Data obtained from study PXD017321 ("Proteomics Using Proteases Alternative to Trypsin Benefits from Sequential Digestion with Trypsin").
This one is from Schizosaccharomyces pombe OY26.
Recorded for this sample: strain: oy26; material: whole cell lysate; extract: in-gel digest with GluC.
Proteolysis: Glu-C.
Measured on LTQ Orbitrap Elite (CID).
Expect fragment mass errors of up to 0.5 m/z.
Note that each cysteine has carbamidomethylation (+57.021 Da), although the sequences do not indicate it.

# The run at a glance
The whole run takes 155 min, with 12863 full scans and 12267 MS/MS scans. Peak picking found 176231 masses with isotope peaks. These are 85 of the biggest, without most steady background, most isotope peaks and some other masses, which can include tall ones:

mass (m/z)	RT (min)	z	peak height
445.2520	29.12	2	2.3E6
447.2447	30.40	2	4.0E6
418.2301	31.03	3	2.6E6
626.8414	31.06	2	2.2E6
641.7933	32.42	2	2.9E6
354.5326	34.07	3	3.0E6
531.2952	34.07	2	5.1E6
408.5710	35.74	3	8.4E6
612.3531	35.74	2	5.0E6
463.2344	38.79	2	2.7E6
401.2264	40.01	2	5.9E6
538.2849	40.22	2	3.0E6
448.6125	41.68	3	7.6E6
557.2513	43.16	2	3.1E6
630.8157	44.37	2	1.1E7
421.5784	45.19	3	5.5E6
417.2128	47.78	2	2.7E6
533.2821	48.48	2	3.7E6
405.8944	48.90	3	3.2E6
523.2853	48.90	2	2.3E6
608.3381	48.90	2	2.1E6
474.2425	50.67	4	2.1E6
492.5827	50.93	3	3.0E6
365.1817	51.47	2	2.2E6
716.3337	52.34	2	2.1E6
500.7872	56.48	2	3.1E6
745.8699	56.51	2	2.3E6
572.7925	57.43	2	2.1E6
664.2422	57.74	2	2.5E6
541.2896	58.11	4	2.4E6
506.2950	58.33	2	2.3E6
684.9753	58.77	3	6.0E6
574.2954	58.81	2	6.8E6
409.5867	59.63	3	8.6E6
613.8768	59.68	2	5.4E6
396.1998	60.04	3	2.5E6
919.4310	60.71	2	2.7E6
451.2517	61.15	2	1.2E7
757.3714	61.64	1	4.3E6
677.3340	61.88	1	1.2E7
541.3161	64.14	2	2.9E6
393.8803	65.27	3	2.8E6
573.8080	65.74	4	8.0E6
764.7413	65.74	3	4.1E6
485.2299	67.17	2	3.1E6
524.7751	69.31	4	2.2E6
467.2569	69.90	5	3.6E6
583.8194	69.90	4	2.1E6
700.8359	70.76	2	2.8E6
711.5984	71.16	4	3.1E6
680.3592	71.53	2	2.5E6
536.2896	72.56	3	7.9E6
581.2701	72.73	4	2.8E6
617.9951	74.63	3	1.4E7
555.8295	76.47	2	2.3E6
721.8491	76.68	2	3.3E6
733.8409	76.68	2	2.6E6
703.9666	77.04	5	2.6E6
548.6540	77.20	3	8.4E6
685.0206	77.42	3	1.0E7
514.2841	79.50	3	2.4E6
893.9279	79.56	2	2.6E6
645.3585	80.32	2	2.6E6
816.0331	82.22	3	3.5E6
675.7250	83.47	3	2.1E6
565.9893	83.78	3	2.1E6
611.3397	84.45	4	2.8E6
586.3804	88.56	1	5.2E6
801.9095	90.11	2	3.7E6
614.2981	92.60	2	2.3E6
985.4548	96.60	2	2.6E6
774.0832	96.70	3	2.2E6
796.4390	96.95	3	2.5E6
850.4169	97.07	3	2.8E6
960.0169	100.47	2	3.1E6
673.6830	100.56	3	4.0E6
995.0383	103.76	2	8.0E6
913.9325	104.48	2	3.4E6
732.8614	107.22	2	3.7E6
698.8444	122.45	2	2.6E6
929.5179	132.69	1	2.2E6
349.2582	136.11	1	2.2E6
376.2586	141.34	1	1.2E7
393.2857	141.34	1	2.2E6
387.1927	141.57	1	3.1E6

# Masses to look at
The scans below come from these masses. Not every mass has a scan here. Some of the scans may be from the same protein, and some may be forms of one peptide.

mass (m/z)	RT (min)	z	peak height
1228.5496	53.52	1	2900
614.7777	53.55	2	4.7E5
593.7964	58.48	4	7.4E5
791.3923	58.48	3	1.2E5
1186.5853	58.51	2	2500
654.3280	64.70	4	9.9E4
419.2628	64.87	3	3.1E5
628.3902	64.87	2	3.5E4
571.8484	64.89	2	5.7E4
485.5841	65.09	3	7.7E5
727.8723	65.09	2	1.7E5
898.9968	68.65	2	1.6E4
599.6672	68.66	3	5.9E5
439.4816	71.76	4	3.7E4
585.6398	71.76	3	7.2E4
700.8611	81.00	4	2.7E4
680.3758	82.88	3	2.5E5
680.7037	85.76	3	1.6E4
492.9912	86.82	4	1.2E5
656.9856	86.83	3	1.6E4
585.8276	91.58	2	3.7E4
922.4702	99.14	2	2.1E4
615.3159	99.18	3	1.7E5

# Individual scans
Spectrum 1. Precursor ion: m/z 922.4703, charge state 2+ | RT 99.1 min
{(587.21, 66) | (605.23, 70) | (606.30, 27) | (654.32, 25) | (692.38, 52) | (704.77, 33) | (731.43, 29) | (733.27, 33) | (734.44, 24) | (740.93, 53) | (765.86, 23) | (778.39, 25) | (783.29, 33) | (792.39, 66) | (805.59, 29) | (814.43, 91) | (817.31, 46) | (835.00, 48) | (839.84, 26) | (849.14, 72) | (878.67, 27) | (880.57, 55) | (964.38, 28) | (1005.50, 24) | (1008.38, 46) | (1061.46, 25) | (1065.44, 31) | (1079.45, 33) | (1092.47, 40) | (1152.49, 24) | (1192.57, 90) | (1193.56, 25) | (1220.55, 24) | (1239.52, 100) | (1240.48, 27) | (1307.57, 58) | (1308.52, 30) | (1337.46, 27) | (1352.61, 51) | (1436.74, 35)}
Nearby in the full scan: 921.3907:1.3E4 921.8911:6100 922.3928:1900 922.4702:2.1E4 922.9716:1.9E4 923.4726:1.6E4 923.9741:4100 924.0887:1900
Best candidate: TDFKLSSTKALDEFLE [firm, 99%]
Protein: Probable 5-methyltetrahydropteroyltriglutamate--homocysteine methyltransferase (met26, Q9UT19)
Ions assigned:
{(587.21, 66) [b5-H2O] | (605.23, 70) [b5] | (606.30, 27) [b5 isotope] | (654.32, 25) [b12 2+] | (692.38, 52) [b6] | (704.77, 33) [n/a] | (731.43, 29) [n/a] | (733.27, 33) [n/a] | (734.44, 24) [n/a] | (740.93, 53) [y13 2+] | (765.86, 23) [n/a] | (778.39, 25) [n/a] | (783.29, 33) [n/a] | (792.39, 66) [b14 2+] | (805.59, 29) [y14-H2O 2+] | (814.43, 91) [y14 2+] | (817.31, 46) [n/a] | (835.00, 48) [n/a] | (839.84, 26) [n/a] | (849.14, 72) [n/a] | (878.67, 27) [n/a] | (880.57, 55) [n/a] | (964.38, 28) [y8] | (1005.50, 24) [n/a] | (1008.38, 46) [b9] | (1061.46, 25) [b10-H2O] | (1065.44, 31) [y9] | (1079.45, 33) [b10] | (1092.47, 40) [n/a] | (1152.49, 24) [y10] | (1192.57, 90) [b11] | (1193.56, 25) [b11 isotope] | (1220.55, 24) [n/a] | (1239.52, 100) [y11] | (1240.48, 27) [y11 isotope] | (1307.57, 58) [b12] | (1308.52, 30) [b12 isotope] | (1337.46, 27) [n/a] | (1352.61, 51) [y12] | (1436.74, 35) [b13]}

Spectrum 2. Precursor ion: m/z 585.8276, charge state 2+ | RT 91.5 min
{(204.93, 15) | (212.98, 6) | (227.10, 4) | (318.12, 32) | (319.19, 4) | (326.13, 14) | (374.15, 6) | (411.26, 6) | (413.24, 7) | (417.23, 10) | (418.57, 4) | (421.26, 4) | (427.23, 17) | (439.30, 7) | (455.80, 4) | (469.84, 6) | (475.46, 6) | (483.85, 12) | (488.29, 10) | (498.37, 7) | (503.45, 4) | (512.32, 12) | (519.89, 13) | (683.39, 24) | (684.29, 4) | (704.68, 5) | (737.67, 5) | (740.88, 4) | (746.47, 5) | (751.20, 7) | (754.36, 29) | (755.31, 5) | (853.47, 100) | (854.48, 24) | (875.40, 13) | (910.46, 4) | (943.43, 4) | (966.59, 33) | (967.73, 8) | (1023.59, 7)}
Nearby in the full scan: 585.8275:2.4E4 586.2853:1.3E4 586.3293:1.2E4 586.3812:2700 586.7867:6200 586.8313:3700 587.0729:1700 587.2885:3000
Best candidate: NLDRALAVLGE [firm, 99%]
Protein: Probable 5-methyltetrahydropteroyltriglutamate--homocysteine methyltransferase (met26, Q9UT19)
Ions assigned:
{(204.93, 15) [y2] | (212.98, 6) [n/a] | (227.10, 4) [n/a] | (318.12, 32) [y3] | (319.19, 4) [n/a] | (326.13, 14) [b3-NH3] | (374.15, 6) [n/a] | (411.26, 6) [n/a] | (413.24, 7) [n/a] | (417.23, 10) [y4] | (418.57, 4) [n/a] | (421.26, 4) [n/a] | (427.23, 17) [b8 2+] | (439.30, 7) [n/a] | (455.80, 4) [n/a] | (469.84, 6) [n/a] | (475.46, 6) [n/a] | (483.85, 12) [b9 2+] | (488.29, 10) [y5] | (498.37, 7) [n/a] | (503.45, 4) [n/a] | (512.32, 12) [b10 2+] | (519.89, 13) [y10-H2O 2+] | (683.39, 24) [b6] | (684.29, 4) [b6 isotope] | (704.68, 5) [n/a] | (737.67, 5) [n/a] | (740.88, 4) [n/a] | (746.47, 5) [n/a] | (751.20, 7) [n/a] | (754.36, 29) [b7] | (755.31, 5) [b7 isotope] | (853.47, 100) [b8] | (854.48, 24) [b8 isotope] | (875.40, 13) [n/a] | (910.46, 4) [n/a] | (943.43, 4) [y9] | (966.59, 33) [b9] | (967.73, 8) [b9 isotope] | (1023.59, 7) [b10]}

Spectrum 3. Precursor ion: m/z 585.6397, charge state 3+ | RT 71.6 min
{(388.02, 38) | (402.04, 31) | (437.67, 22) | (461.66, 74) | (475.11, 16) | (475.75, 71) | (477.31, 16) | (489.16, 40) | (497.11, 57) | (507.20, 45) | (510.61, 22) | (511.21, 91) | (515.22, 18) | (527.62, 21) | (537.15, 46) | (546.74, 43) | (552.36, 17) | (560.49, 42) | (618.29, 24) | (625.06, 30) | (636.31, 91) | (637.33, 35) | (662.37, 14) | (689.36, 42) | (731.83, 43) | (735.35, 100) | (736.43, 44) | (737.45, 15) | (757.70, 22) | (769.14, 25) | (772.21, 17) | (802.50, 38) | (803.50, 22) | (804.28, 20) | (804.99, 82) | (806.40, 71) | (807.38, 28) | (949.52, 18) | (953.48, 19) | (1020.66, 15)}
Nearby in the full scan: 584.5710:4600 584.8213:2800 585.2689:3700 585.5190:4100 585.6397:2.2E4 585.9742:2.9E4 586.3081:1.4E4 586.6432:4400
Best candidate: IKRWFAFAVEKCAE [firm, 99%]
Protein: Probable 5-methyltetrahydropteroyltriglutamate--homocysteine methyltransferase (met26, Q9UT19)
Ions assigned:
{(388.02, 38) [n/a] | (402.04, 31) [b6 2+] | (437.67, 22) [n/a] | (461.66, 74) [n/a] | (475.11, 16) [n/a] | (475.75, 71) [b7 2+] | (477.31, 16) [y8 2+] | (489.16, 40) [n/a] | (497.11, 57) [n/a] | (507.20, 45) [y4] | (510.61, 22) [n/a] | (511.21, 91) [b8 2+] | (515.22, 18) [n/a] | (527.62, 21) [n/a] | (537.15, 46) [n/a] | (546.74, 43) [n/a] | (552.36, 17) [n/a] | (560.49, 42) [b9 2+] | (618.29, 24) [y5-H2O] | (625.06, 30) [b10 2+] | (636.31, 91) [y5] | (637.33, 35) [y5 isotope] | (662.37, 14) [n/a] | (689.36, 42) [b11 2+] | (731.83, 43) [n/a] | (735.35, 100) [y6] | (736.43, 44) [y6 isotope] | (737.45, 15) [n/a] | (757.70, 22) [y12 2+] | (769.14, 25) [b12 2+] | (772.21, 17) [n/a] | (802.50, 38) [b6] | (803.50, 22) [b6 isotope] | (804.28, 20) [n/a] | (804.99, 82) [n/a] | (806.40, 71) [y7] | (807.38, 28) [y7 isotope] | (949.52, 18) [b7] | (953.48, 19) [y8] | (1020.66, 15) [b8]}

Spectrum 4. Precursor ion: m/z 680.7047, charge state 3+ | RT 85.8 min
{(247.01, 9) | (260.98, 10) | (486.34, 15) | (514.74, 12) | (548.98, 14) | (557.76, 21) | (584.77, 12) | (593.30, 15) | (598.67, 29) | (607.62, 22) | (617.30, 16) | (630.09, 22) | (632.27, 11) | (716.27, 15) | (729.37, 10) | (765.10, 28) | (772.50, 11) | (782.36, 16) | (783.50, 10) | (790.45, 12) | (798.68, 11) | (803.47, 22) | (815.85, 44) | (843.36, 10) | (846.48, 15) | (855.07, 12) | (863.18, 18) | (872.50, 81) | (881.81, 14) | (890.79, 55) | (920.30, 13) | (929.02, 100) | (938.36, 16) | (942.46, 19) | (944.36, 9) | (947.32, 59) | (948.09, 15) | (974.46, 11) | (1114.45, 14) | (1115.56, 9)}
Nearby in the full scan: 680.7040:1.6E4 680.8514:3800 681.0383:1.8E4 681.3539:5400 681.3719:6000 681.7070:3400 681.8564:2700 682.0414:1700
Best candidate: LAILTKAAN(+0.98)DGPASVRAELE [good, 90%]
Protein: Probable 5-methyltetrahydropteroyltriglutamate--homocysteine methyltransferase (met26, Q9UT19)
Ions assigned:
{(247.01, 9) [n/a] | (260.98, 10) [y2] | (486.34, 15) [y9 2+] | (514.74, 12) [y10 2+] | (548.98, 14) [n/a] | (557.76, 21) [n/a] | (584.77, 12) [n/a] | (593.30, 15) [n/a] | (598.67, 29) [n/a] | (607.62, 22) [n/a] | (617.30, 16) [y5] | (630.09, 22) [y12 2+] | (632.27, 11) [n/a] | (716.27, 15) [y6] | (729.37, 10) [n/a] | (765.10, 28) [y15 2+] | (772.50, 11) [n/a] | (782.36, 16) [b8] | (783.50, 10) [b8 isotope] | (790.45, 12) [b16 2+] | (798.68, 11) [n/a] | (803.47, 22) [y7] | (815.85, 44) [y16 2+] | (843.36, 10) [n/a] | (846.48, 15) [n/a] | (855.07, 12) [n/a] | (863.18, 18) [n/a] | (872.50, 81) [n/a] | (881.81, 14) [n/a] | (890.79, 55) [b18 2+] | (920.30, 13) [n/a] | (929.02, 100) [n/a] | (938.36, 16) [n/a] | (942.46, 19) [n/a] | (944.36, 9) [n/a] | (947.32, 59) [b19 2+] | (948.09, 15) [n/a] | (974.46, 11) [n/a] | (1114.45, 14) [n/a] | (1115.56, 9) [n/a]}

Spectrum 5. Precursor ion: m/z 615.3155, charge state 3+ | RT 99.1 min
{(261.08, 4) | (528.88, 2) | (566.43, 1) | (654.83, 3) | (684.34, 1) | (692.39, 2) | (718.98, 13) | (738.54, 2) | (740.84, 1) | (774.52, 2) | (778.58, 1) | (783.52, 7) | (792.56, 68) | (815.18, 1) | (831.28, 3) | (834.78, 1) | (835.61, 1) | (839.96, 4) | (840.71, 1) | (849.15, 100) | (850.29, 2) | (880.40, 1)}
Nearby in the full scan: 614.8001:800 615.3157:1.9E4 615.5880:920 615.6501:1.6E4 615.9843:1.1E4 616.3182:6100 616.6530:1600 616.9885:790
Best candidate: TDFKLSSTKALDEFLE [good, 90%]
Protein: Probable 5-methyltetrahydropteroyltriglutamate--homocysteine methyltransferase (met26, Q9UT19)
Ions assigned:
{(261.08, 4) [y2] | (528.88, 2) [n/a] | (566.43, 1) [n/a] | (654.83, 3) [b12 2+] | (684.34, 1) [n/a] | (692.39, 2) [n/a] | (718.98, 13) [b13 2+] | (738.54, 2) [n/a] | (740.84, 1) [n/a] | (774.52, 2) [n/a] | (778.58, 1) [n/a] | (783.52, 7) [b14-H2O 2+] | (792.56, 68) [b14 2+] | (815.18, 1) [n/a] | (831.28, 3) [n/a] | (834.78, 1) [n/a] | (835.61, 1) [n/a] | (839.96, 4) [b15-H2O 2+] | (840.71, 1) [n/a] | (849.15, 100) [b15 2+] | (850.29, 2) [n/a] | (880.40, 1) [b8]}

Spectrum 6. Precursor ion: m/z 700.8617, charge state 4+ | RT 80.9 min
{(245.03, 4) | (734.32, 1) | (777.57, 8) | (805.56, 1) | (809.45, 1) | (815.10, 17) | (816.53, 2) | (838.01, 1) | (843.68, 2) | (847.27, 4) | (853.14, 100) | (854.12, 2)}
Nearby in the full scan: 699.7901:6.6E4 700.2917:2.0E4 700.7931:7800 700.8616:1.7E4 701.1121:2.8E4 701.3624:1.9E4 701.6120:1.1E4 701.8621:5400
Best candidate: RVQVASSSSILHIPHSLSGEDQINPE [tentative, 60%]; alternatively another sequence or form [tentative, 40%]
Protein: Probable 5-methyltetrahydropteroyltriglutamate--homocysteine methyltransferase (met26, Q9UT19), if the peptide is right
Ions assigned:
{(245.03, 4) [y2] | (734.32, 1) [n/a] | (777.57, 8) [n/a] | (805.56, 1) [n/a] | (809.45, 1) [n/a] | (815.10, 17) [b23 3+] | (816.53, 2) [n/a] | (838.01, 1) [n/a] | (843.68, 2) [n/a] | (847.27, 4) [n/a] | (853.14, 100) [b24 3+] | (854.12, 2) [n/a]}

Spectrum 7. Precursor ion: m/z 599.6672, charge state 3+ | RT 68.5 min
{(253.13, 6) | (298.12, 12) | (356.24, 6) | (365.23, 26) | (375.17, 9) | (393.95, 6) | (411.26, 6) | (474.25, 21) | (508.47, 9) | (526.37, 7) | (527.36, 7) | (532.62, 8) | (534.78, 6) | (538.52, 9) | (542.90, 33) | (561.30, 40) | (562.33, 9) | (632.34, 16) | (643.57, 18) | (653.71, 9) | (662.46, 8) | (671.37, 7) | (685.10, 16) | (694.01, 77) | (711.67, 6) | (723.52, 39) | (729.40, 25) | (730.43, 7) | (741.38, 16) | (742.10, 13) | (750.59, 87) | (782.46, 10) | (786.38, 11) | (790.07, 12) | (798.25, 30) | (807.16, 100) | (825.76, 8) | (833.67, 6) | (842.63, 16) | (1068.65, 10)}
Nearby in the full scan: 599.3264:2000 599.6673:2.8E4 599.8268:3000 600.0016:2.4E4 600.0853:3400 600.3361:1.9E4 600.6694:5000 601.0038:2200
Relative to scan 4, the neutral mass is about 243.11 Da lighter. Recurring here: that scan's b8 and b16 2+. Shifted by that mass, divided by the ion's charge: that scan's b19 2+ to 825.76 (b17 2+ here), y9 2+ to 365.23 (y7 2+ here), y12 2+ to 508.47 (y10 2+ here), y15 2+ to 643.57 (y13 2+ here), y16 2+ to 694.01 (y14 2+ here).
Best candidate: LAILTKAANDGPASVRAE [firm, 99%]
Protein: Probable 5-methyltetrahydropteroyltriglutamate--homocysteine methyltransferase (met26, Q9UT19)
Ions assigned:
{(253.13, 6) [n/a] | (298.12, 12) [b3] | (356.24, 6) [b7 2+] | (365.23, 26) [y7 2+] | (375.17, 9) [y3] | (393.95, 6) [y8 2+] | (411.26, 6) [b4] | (474.25, 21) [y4] | (508.47, 9) [y10 2+] | (526.37, 7) [n/a] | (527.36, 7) [n/a] | (532.62, 8) [n/a] | (534.78, 6) [n/a] | (538.52, 9) [y16 3+] | (542.90, 33) [n/a] | (561.30, 40) [y5] | (562.33, 9) [y5 isotope] | (632.34, 16) [y6] | (643.57, 18) [y13 2+] | (653.71, 9) [n/a] | (662.46, 8) [b14 2+] | (671.37, 7) [n/a] | (685.10, 16) [n/a] | (694.01, 77) [y14 2+] | (711.67, 6) [n/a] | (723.52, 39) [n/a] | (729.40, 25) [y7] | (730.43, 7) [y7 isotope] | (741.38, 16) [y15-H2O 2+] | (742.10, 13) [n/a] | (750.59, 87) [y15 2+] | (782.46, 10) [b8] | (786.38, 11) [y8] | (790.07, 12) [b16 2+] | (798.25, 30) [n/a] | (807.16, 100) [y16 2+] | (825.76, 8) [b17 2+] | (833.67, 6) [y17-H2O 2+] | (842.63, 16) [y17 2+] | (1068.65, 10) [b11]}

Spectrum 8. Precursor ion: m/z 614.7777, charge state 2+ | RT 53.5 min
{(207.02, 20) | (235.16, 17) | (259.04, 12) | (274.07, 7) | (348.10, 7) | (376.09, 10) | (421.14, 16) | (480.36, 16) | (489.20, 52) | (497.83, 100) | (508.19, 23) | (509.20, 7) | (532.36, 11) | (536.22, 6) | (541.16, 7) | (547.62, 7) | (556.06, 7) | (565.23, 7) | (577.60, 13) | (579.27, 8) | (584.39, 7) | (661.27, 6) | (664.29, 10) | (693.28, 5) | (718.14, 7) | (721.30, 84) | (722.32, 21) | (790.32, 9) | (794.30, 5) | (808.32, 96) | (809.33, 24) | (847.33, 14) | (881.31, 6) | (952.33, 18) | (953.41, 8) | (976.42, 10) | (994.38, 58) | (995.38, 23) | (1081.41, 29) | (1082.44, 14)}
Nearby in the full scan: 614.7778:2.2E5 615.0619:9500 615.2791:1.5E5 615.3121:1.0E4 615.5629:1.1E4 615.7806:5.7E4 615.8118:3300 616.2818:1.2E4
Best candidate: AYWSGKTSAEE [firm, 99%]
Protein: Probable 5-methyltetrahydropteroyltriglutamate--homocysteine methyltransferase (met26, Q9UT19)
Ions assigned:
{(207.02, 20) [a2] | (235.16, 17) [b2] | (259.04, 12) [y2-H2O] | (274.07, 7) [n/a] | (348.10, 7) [y3] | (376.09, 10) [n/a] | (421.14, 16) [b3] | (480.36, 16) [n/a] | (489.20, 52) [n/a] | (497.83, 100) [y9 2+] | (508.19, 23) [b4] | (509.20, 7) [b4 isotope] | (532.36, 11) [n/a] | (536.22, 6) [y5] | (541.16, 7) [b10 2+] | (547.62, 7) [n/a] | (556.06, 7) [n/a] | (565.23, 7) [b5] | (577.60, 13) [n/a] | (579.27, 8) [y10 2+] | (584.39, 7) [n/a] | (661.27, 6) [n/a] | (664.29, 10) [y6] | (693.28, 5) [b6] | (718.14, 7) [n/a] | (721.30, 84) [y7] | (722.32, 21) [y7 isotope] | (790.32, 9) [y8-H2O] | (794.30, 5) [b7] | (808.32, 96) [y8] | (809.33, 24) [y8 isotope] | (847.33, 14) [n/a] | (881.31, 6) [b8] | (952.33, 18) [b9] | (953.41, 8) [b9 isotope] | (976.42, 10) [y9-H2O] | (994.38, 58) [y9] | (995.38, 23) [y9 isotope] | (1081.41, 29) [b10] | (1082.44, 14) [b10 isotope]}

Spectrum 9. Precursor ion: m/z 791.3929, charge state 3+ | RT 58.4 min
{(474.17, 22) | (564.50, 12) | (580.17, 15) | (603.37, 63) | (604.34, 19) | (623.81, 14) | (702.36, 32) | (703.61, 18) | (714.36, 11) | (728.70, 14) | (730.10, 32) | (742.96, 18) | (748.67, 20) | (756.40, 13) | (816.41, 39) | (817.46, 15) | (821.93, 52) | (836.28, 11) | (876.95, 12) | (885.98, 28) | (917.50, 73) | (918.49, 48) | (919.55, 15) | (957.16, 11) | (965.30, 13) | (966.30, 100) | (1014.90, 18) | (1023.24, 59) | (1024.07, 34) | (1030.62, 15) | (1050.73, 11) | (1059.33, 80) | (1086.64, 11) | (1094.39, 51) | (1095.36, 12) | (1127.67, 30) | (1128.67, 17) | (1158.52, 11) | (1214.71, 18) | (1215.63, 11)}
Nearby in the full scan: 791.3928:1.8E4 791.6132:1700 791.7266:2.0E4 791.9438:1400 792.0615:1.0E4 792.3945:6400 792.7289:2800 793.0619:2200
Best candidate: ANAADCKARAESPITNVEAVRE [firm, 99%]
Protein: Probable 5-methyltetrahydropteroyltriglutamate--homocysteine methyltransferase (met26, Q9UT19)
Ions assigned:
{(474.17, 22) [n/a] | (564.50, 12) [y10 2+] | (580.17, 15) [b11 2+] | (603.37, 63) [y5] | (604.34, 19) [y5 isotope] | (623.81, 14) [n/a] | (702.36, 32) [y6] | (703.61, 18) [n/a] | (714.36, 11) [b7-NH3] | (728.70, 14) [b14 2+] | (730.10, 32) [y20 3+] | (742.96, 18) [n/a] | (748.67, 20) [n/a] | (756.40, 13) [n/a] | (816.41, 39) [y7] | (817.46, 15) [y7 isotope] | (821.93, 52) [y15 2+] | (836.28, 11) [b16 2+] | (876.95, 12) [n/a] | (885.98, 28) [n/a] | (917.50, 73) [y8] | (918.49, 48) [y8 isotope] | (919.55, 15) [n/a] | (957.16, 11) [n/a] | (965.30, 13) [n/a] | (966.30, 100) [n/a] | (1014.90, 18) [n/a] | (1023.24, 59) [y18 2+] | (1024.07, 34) [n/a] | (1030.62, 15) [y9] | (1050.73, 11) [n/a] | (1059.33, 80) [n/a] | (1086.64, 11) [n/a] | (1094.39, 51) [y20 2+] | (1095.36, 12) [n/a] | (1127.67, 30) [y10] | (1128.67, 17) [y10 isotope] | (1158.52, 11) [b11] | (1214.71, 18) [y11] | (1215.63, 11) [y11 isotope]}

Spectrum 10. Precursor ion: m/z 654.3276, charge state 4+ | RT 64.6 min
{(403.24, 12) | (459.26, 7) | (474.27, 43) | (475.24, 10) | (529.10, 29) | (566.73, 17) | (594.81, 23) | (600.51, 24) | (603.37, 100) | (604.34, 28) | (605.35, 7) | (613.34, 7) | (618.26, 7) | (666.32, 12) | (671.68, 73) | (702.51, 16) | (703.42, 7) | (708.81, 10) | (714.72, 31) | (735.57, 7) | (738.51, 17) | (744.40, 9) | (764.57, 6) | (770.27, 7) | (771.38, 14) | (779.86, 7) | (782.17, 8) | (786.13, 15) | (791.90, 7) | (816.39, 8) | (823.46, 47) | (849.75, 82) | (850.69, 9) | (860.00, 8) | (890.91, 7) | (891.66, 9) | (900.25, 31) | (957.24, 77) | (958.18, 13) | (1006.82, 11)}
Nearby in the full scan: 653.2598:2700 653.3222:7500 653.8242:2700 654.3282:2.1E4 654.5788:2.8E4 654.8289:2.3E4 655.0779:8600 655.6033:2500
Against scan 9, this peptide measures about 242.12 Da heavier. Shared peaks include scan 9's y5, y6 and y7. Shifted by that mass, divided by the ion's charge: that scan's b14 2+ to 849.75 (b16 2+ here), b16 2+ to 957.24 (b18 2+ here).
Best candidate: LEANAADCKARAESPITNVEAVRE [firm, 99%]
Protein: Probable 5-methyltetrahydropteroyltriglutamate--homocysteine methyltransferase (met26, Q9UT19)
Ions assigned:
{(403.24, 12) [y3] | (459.26, 7) [y8 2+] | (474.27, 43) [y4] | (475.24, 10) [y4 isotope] | (529.10, 29) [b15 3+] | (566.73, 17) [b16 3+] | (594.81, 23) [n/a] | (600.51, 24) [n/a] | (603.37, 100) [y5] | (604.34, 28) [y5 isotope] | (605.35, 7) [n/a] | (613.34, 7) [n/a] | (618.26, 7) [n/a] | (666.32, 12) [n/a] | (671.68, 73) [b19 3+] | (702.51, 16) [y6] | (703.42, 7) [y6 isotope] | (708.81, 10) [n/a] | (714.72, 31) [b20 3+] | (735.57, 7) [b14-H2O 2+] | (738.51, 17) [n/a] | (744.40, 9) [b14 2+] | (764.57, 6) [n/a] | (770.27, 7) [n/a] | (771.38, 14) [b22 3+] | (779.86, 7) [n/a] | (782.17, 8) [n/a] | (786.13, 15) [y14 2+] | (791.90, 7) [n/a] | (816.39, 8) [y7] | (823.46, 47) [b23 3+] | (849.75, 82) [b16 2+] | (850.69, 9) [n/a] | (860.00, 8) [n/a] | (890.91, 7) [n/a] | (891.66, 9) [n/a] | (900.25, 31) [b17 2+] | (957.24, 77) [b18 2+] | (958.18, 13) [n/a] | (1006.82, 11) [b19 2+]}

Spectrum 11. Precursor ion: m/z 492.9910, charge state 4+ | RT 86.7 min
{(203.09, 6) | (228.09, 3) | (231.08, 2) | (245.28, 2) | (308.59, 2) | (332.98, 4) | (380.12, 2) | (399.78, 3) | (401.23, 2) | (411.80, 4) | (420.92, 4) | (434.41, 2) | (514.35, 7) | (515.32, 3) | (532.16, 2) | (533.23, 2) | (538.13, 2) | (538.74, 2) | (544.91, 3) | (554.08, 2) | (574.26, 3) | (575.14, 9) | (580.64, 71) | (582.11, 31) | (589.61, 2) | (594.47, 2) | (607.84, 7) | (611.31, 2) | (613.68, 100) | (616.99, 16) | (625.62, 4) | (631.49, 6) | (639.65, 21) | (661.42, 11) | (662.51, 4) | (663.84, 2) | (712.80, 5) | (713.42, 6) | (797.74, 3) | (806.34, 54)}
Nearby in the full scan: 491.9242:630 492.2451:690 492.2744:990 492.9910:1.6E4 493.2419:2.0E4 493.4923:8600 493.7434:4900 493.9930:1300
Best candidate: MVKWFDSNYHFLRPE [firm, 99%]
Protein: Probable 5-methyltetrahydropteroyltriglutamate--homocysteine methyltransferase (met26, Q9UT19)
Ions assigned:
{(203.09, 6) [a2] | (228.09, 3) [n/a] | (231.08, 2) [b2] | (245.28, 2) [y2] | (308.59, 2) [n/a] | (332.98, 4) [n/a] | (380.12, 2) [n/a] | (399.78, 3) [y6 2+] | (401.23, 2) [n/a] | (411.80, 4) [n/a] | (420.92, 4) [n/a] | (434.41, 2) [n/a] | (514.35, 7) [y4] | (515.32, 3) [y4 isotope] | (532.16, 2) [n/a] | (533.23, 2) [n/a] | (538.13, 2) [n/a] | (538.74, 2) [n/a] | (544.91, 3) [n/a] | (554.08, 2) [n/a] | (574.26, 3) [n/a] | (575.14, 9) [n/a] | (580.64, 71) [y13 3+] | (582.11, 31) [y9 2+] | (589.61, 2) [n/a] | (594.47, 2) [n/a] | (607.84, 7) [n/a] | (611.31, 2) [n/a] | (613.68, 100) [y14 3+] | (616.99, 16) [n/a] | (625.62, 4) [n/a] | (631.49, 6) [n/a] | (639.65, 21) [y10 2+] | (661.42, 11) [y5] | (662.51, 4) [y5 isotope] | (663.84, 2) [n/a] | (712.80, 5) [y11 2+] | (713.42, 6) [n/a] | (797.74, 3) [n/a] | (806.34, 54) [y12 2+]}

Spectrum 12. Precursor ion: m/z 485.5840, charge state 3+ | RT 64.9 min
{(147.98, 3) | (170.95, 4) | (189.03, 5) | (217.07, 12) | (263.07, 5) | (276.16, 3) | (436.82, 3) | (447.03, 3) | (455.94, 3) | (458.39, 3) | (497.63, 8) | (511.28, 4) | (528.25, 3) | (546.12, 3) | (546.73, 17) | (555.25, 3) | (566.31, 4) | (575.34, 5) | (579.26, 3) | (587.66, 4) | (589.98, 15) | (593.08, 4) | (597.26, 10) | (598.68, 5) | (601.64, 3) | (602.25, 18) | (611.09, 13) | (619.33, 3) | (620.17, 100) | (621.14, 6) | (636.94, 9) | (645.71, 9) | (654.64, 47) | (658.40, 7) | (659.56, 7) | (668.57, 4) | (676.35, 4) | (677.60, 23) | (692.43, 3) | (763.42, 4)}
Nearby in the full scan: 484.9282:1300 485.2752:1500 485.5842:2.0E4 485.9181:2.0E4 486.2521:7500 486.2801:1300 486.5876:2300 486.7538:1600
Compared with scan 1, the neutral mass is about 389.20 Da lighter. Recurring here: scan 1's b6 and b12 2+. Shifted by that mass, divided by the ion's charge: that scan's y8 to 575.34 (y5 here), y9 to 676.35 (y6 here), y10 to 763.42 (y7 here), y13 2+ to 546.73 (y10 2+ here), y14 2+ to 620.17 (y11 2+ here).
Best candidate: TDFKLSSTKALDE [firm, 99%]
Protein: Probable 5-methyltetrahydropteroyltriglutamate--homocysteine methyltransferase (met26, Q9UT19)
Ions assigned:
{(147.98, 3) [y1] | (170.95, 4) [n/a] | (189.03, 5) [a2] | (217.07, 12) [b2] | (263.07, 5) [y2] | (276.16, 3) [n/a] | (436.82, 3) [n/a] | (447.03, 3) [n/a] | (455.94, 3) [n/a] | (458.39, 3) [n/a] | (497.63, 8) [n/a] | (511.28, 4) [n/a] | (528.25, 3) [n/a] | (546.12, 3) [n/a] | (546.73, 17) [y10 2+] | (555.25, 3) [n/a] | (566.31, 4) [n/a] | (575.34, 5) [y5] | (579.26, 3) [n/a] | (587.66, 4) [n/a] | (589.98, 15) [n/a] | (593.08, 4) [n/a] | (597.26, 10) [b11 2+] | (598.68, 5) [n/a] | (601.64, 3) [n/a] | (602.25, 18) [n/a] | (611.09, 13) [y11-H2O 2+] | (619.33, 3) [n/a] | (620.17, 100) [y11 2+] | (621.14, 6) [n/a] | (636.94, 9) [n/a] | (645.71, 9) [b12-H2O 2+ or b12-NH3 2+] | (654.64, 47) [b12 2+] | (658.40, 7) [n/a] | (659.56, 7) [n/a] | (668.57, 4) [n/a] | (676.35, 4) [y6] | (677.60, 23) [y12 2+] | (692.43, 3) [b6] | (763.42, 4) [y7]}

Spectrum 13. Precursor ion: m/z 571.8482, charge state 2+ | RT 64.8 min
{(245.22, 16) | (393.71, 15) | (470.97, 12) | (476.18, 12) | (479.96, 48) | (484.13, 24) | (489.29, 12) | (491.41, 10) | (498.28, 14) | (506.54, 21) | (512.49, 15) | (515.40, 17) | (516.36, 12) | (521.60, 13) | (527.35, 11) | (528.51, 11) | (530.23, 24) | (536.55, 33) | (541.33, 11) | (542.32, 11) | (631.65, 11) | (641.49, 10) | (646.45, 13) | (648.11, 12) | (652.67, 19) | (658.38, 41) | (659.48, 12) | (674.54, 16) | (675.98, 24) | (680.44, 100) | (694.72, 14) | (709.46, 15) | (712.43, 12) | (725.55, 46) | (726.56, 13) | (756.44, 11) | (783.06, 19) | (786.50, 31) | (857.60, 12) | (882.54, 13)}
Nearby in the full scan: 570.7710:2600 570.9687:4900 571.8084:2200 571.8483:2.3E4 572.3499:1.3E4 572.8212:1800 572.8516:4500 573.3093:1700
Best candidate: LATAKQLRLE [firm, 99%]
Protein: Probable 5-methyltetrahydropteroyltriglutamate--homocysteine methyltransferase (met26, Q9UT19)
Ions assigned:
{(245.22, 16) [n/a] | (393.71, 15) [y6 2+] | (470.97, 12) [n/a] | (476.18, 12) [n/a] | (479.96, 48) [y8 2+] | (484.13, 24) [n/a] | (489.29, 12) [n/a] | (491.41, 10) [n/a] | (498.28, 14) [n/a] | (506.54, 21) [n/a] | (512.49, 15) [n/a] | (515.40, 17) [y9 2+] | (516.36, 12) [n/a] | (521.60, 13) [n/a] | (527.35, 11) [n/a] | (528.51, 11) [n/a] | (530.23, 24) [y4] | (536.55, 33) [n/a] | (541.33, 11) [n/a] | (542.32, 11) [n/a] | (631.65, 11) [n/a] | (641.49, 10) [n/a] | (646.45, 13) [n/a] | (648.11, 12) [n/a] | (652.67, 19) [n/a] | (658.38, 41) [y5] | (659.48, 12) [y5 isotope] | (674.54, 16) [n/a] | (675.98, 24) [n/a] | (680.44, 100) [n/a] | (694.72, 14) [n/a] | (709.46, 15) [b7-NH3] | (712.43, 12) [n/a] | (725.55, 46) [n/a] | (726.56, 13) [n/a] | (756.44, 11) [n/a] | (783.06, 19) [n/a] | (786.50, 31) [y6] | (857.60, 12) [y7] | (882.54, 13) [b8]}

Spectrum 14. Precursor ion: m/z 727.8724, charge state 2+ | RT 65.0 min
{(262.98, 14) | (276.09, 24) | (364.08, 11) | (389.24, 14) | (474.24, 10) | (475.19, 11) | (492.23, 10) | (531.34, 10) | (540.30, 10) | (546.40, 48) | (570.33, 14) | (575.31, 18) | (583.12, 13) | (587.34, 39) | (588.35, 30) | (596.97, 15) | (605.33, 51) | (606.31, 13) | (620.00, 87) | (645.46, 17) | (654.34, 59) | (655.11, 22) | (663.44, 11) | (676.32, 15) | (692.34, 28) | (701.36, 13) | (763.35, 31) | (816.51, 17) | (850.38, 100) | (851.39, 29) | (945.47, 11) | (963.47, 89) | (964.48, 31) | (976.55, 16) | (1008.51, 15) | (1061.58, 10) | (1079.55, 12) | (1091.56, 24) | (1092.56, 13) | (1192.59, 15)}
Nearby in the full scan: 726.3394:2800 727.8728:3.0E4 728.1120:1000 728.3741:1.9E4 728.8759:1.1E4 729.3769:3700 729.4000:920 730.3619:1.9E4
The same neutral mass as scan 12, at another charge and at about the same time. The peaks in common include that scan's b11 2+, b12 2+, y2, y5, y6, y7, y10 2+ and y11 2+.
Best candidate: TDFKLSSTKALDE [firm, 99%]
Protein: Probable 5-methyltetrahydropteroyltriglutamate--homocysteine methyltransferase (met26, Q9UT19)
Ions assigned:
{(262.98, 14) [y2] | (276.09, 24) [n/a] | (364.08, 11) [b3] | (389.24, 14) [n/a] | (474.24, 10) [b4-H2O] | (475.19, 11) [b4-NH3] | (492.23, 10) [b4] | (531.34, 10) [n/a] | (540.30, 10) [b10 2+] | (546.40, 48) [y10 2+] | (570.33, 14) [n/a] | (575.31, 18) [y5] | (583.12, 13) [n/a] | (587.34, 39) [b5-H2O] | (588.35, 30) [n/a] | (596.97, 15) [b11 2+] | (605.33, 51) [b5] | (606.31, 13) [b5 isotope] | (620.00, 87) [y11 2+] | (645.46, 17) [n/a] | (654.34, 59) [b12 2+] | (655.11, 22) [n/a] | (663.44, 11) [n/a] | (676.32, 15) [y6] | (692.34, 28) [b6] | (701.36, 13) [n/a] | (763.35, 31) [y7] | (816.51, 17) [n/a] | (850.38, 100) [y8] | (851.39, 29) [y8 isotope] | (945.47, 11) [y9-H2O] | (963.47, 89) [y9] | (964.48, 31) [y9 isotope] | (976.55, 16) [n/a] | (1008.51, 15) [b9] | (1061.58, 10) [b10-H2O] | (1079.55, 12) [b10] | (1091.56, 24) [y10] | (1092.56, 13) [y10 isotope] | (1192.59, 15) [b11]}

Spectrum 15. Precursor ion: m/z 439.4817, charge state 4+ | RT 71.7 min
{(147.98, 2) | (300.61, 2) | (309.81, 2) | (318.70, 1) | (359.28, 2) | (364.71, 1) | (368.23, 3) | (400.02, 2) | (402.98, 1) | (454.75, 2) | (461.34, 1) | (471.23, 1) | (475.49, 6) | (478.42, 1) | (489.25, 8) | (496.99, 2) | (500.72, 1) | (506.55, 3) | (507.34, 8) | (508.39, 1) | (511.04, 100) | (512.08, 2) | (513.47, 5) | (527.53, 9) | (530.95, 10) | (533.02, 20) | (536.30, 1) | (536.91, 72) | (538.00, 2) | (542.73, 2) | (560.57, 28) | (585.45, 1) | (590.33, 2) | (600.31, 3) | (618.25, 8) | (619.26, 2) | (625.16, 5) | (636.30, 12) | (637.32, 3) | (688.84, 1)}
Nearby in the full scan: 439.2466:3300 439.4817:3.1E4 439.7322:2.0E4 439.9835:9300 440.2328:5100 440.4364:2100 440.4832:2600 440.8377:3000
The same neutral mass as scan 3, in a different charge state and at about the same time. Shared peaks include that scan's b7 2+, b8 2+, b9 2+, b10 2+, y4 and y5.
Best candidate: IKRWFAFAVEKCAE [good, 90%]
Protein: Probable 5-methyltetrahydropteroyltriglutamate--homocysteine methyltransferase (met26, Q9UT19)
Ions assigned:
{(147.98, 2) [n/a] | (300.61, 2) [n/a] | (309.81, 2) [n/a] | (318.70, 1) [n/a] | (359.28, 2) [n/a] | (364.71, 1) [n/a] | (368.23, 3) [n/a] | (400.02, 2) [n/a] | (402.98, 1) [n/a] | (454.75, 2) [n/a] | (461.34, 1) [n/a] | (471.23, 1) [n/a] | (475.49, 6) [b7 2+] | (478.42, 1) [n/a] | (489.25, 8) [y4-H2O] | (496.99, 2) [n/a] | (500.72, 1) [n/a] | (506.55, 3) [n/a] | (507.34, 8) [y4] | (508.39, 1) [y4 isotope] | (511.04, 100) [b8 2+] | (512.08, 2) [n/a] | (513.47, 5) [n/a] | (527.53, 9) [n/a] | (530.95, 10) [b13-H2O 3+ or b13-NH3 3+] | (533.02, 20) [n/a] | (536.30, 1) [n/a] | (536.91, 72) [b13 3+] | (538.00, 2) [n/a] | (542.73, 2) [n/a] | (560.57, 28) [b9 2+] | (585.45, 1) [n/a] | (590.33, 2) [n/a] | (600.31, 3) [n/a] | (618.25, 8) [y5-H2O] | (619.26, 2) [n/a] | (625.16, 5) [b10 2+] | (636.30, 12) [y5] | (637.32, 3) [y5 isotope] | (688.84, 1) [n/a]}

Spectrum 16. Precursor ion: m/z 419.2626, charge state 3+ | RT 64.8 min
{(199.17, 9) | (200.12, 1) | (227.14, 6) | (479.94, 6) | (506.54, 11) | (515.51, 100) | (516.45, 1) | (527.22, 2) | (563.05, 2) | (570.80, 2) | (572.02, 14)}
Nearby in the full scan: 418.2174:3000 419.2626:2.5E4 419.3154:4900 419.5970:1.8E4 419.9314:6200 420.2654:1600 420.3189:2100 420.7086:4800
Best candidate: LLATAKQLRLE [good, 90%]
Protein: Probable 5-methyltetrahydropteroyltriglutamate--homocysteine methyltransferase (met26, Q9UT19)
Ions assigned:
{(199.17, 9) [a2] | (200.12, 1) [n/a] | (227.14, 6) [b2] | (479.94, 6) [y8 2+] | (506.54, 11) [y9-H2O 2+] | (515.51, 100) [y9 2+] | (516.45, 1) [n/a] | (527.22, 2) [n/a] | (563.05, 2) [n/a] | (570.80, 2) [n/a] | (572.02, 14) [y10 2+]}

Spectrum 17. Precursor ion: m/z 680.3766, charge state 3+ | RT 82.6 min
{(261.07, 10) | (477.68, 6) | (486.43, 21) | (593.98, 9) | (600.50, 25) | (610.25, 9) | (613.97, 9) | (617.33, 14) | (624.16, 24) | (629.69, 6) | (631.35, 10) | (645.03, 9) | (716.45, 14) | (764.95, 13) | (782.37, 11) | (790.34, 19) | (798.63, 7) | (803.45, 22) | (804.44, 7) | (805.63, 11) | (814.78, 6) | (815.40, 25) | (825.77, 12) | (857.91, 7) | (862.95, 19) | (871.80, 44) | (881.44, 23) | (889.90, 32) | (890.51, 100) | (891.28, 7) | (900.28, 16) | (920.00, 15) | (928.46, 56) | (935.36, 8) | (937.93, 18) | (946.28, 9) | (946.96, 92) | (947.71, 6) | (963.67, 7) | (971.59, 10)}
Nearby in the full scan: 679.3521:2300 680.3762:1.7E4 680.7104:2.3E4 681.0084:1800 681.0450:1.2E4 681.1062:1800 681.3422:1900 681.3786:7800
Relative to scan 4, the neutral mass is about 0.98 Da lighter. Shared peaks include scan 4's b19 2+, y2, y5, y6, y7, y9 2+, y12 2+ and y16 2+.
Best candidate: LAILTKAANDGPASVRAELE [firm, 99%]
Protein: Probable 5-methyltetrahydropteroyltriglutamate--homocysteine methyltransferase (met26, Q9UT19)
Ions assigned:
{(261.07, 10) [y2] | (477.68, 6) [n/a] | (486.43, 21) [y9 2+] | (593.98, 9) [b18 3+] | (600.50, 25) [n/a] | (610.25, 9) [n/a] | (613.97, 9) [n/a] | (617.33, 14) [y5] | (624.16, 24) [n/a] | (629.69, 6) [y12 2+] | (631.35, 10) [n/a] | (645.03, 9) [n/a] | (716.45, 14) [y6] | (764.95, 13) [n/a] | (782.37, 11) [b8] | (790.34, 19) [b16 2+] | (798.63, 7) [n/a] | (803.45, 22) [y7] | (804.44, 7) [y7 isotope] | (805.63, 11) [n/a] | (814.78, 6) [n/a] | (815.40, 25) [y16 2+] | (825.77, 12) [b17 2+] | (857.91, 7) [n/a] | (862.95, 19) [n/a] | (871.80, 44) [y17 2+] | (881.44, 23) [n/a] | (889.90, 32) [b18 2+] | (890.51, 100) [n/a] | (891.28, 7) [n/a] | (900.28, 16) [n/a] | (920.00, 15) [n/a] | (928.46, 56) [y18 2+] | (935.36, 8) [n/a] | (937.93, 18) [n/a] | (946.28, 9) [n/a] | (946.96, 92) [b19 2+] | (947.71, 6) [n/a] | (963.67, 7) [y19 2+] | (971.59, 10) [y9]}

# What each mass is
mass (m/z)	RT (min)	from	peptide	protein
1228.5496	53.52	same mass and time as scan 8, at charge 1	AYWSGKTSAEE	met26
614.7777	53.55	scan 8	AYWSGKTSAEE	met26
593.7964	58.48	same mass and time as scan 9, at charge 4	ANAADCKARAESPITNVEAVRE	met26
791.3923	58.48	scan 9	ANAADCKARAESPITNVEAVRE	met26
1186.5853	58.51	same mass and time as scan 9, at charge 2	ANAADCKARAESPITNVEAVRE	met26
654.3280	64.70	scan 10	LEANAADCKARAESPITNVEAVRE	met26
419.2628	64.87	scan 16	LLATAKQLRLE	met26
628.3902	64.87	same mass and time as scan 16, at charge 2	LLATAKQLRLE	met26
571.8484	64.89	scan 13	LATAKQLRLE	met26
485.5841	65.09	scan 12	TDFKLSSTKALDE	met26
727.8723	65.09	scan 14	TDFKLSSTKALDE	met26
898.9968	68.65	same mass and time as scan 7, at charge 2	LAILTKAANDGPASVRAE	met26
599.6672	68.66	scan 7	LAILTKAANDGPASVRAE	met26
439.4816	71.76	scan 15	IKRWFAFAVEKCAE	met26
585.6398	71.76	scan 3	IKRWFAFAVEKCAE	met26
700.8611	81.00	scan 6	RVQVASSSSILHIPHSLSGEDQINPE (uncertain)	met26, if the peptide is right
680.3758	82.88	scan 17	LAILTKAANDGPASVRAELE	met26
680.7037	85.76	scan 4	LAILTKAAN(+0.98)DGPASVRAELE	met26
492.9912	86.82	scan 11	MVKWFDSNYHFLRPE	met26
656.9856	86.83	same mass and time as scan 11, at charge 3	MVKWFDSNYHFLRPE	met26
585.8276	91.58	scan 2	NLDRALAVLGE	met26
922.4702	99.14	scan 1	TDFKLSSTKALDEFLE	met26
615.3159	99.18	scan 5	TDFKLSSTKALDEFLE	met26

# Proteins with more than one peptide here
- Scans 1, 2, 3, 4, 5, 7, 8, 9, 10, 11, 12, 13, 14, 15, 16 and 17: 12 peptides of Probable 5-methyltetrahydropteroyltriglutamate--homocysteine methyltransferase (met26, Q9UT19). These scans cover residues 24-45, 119-133, 138-153, 277-287 and 350-405 of its 764 residues. Scan 6 may belong here too.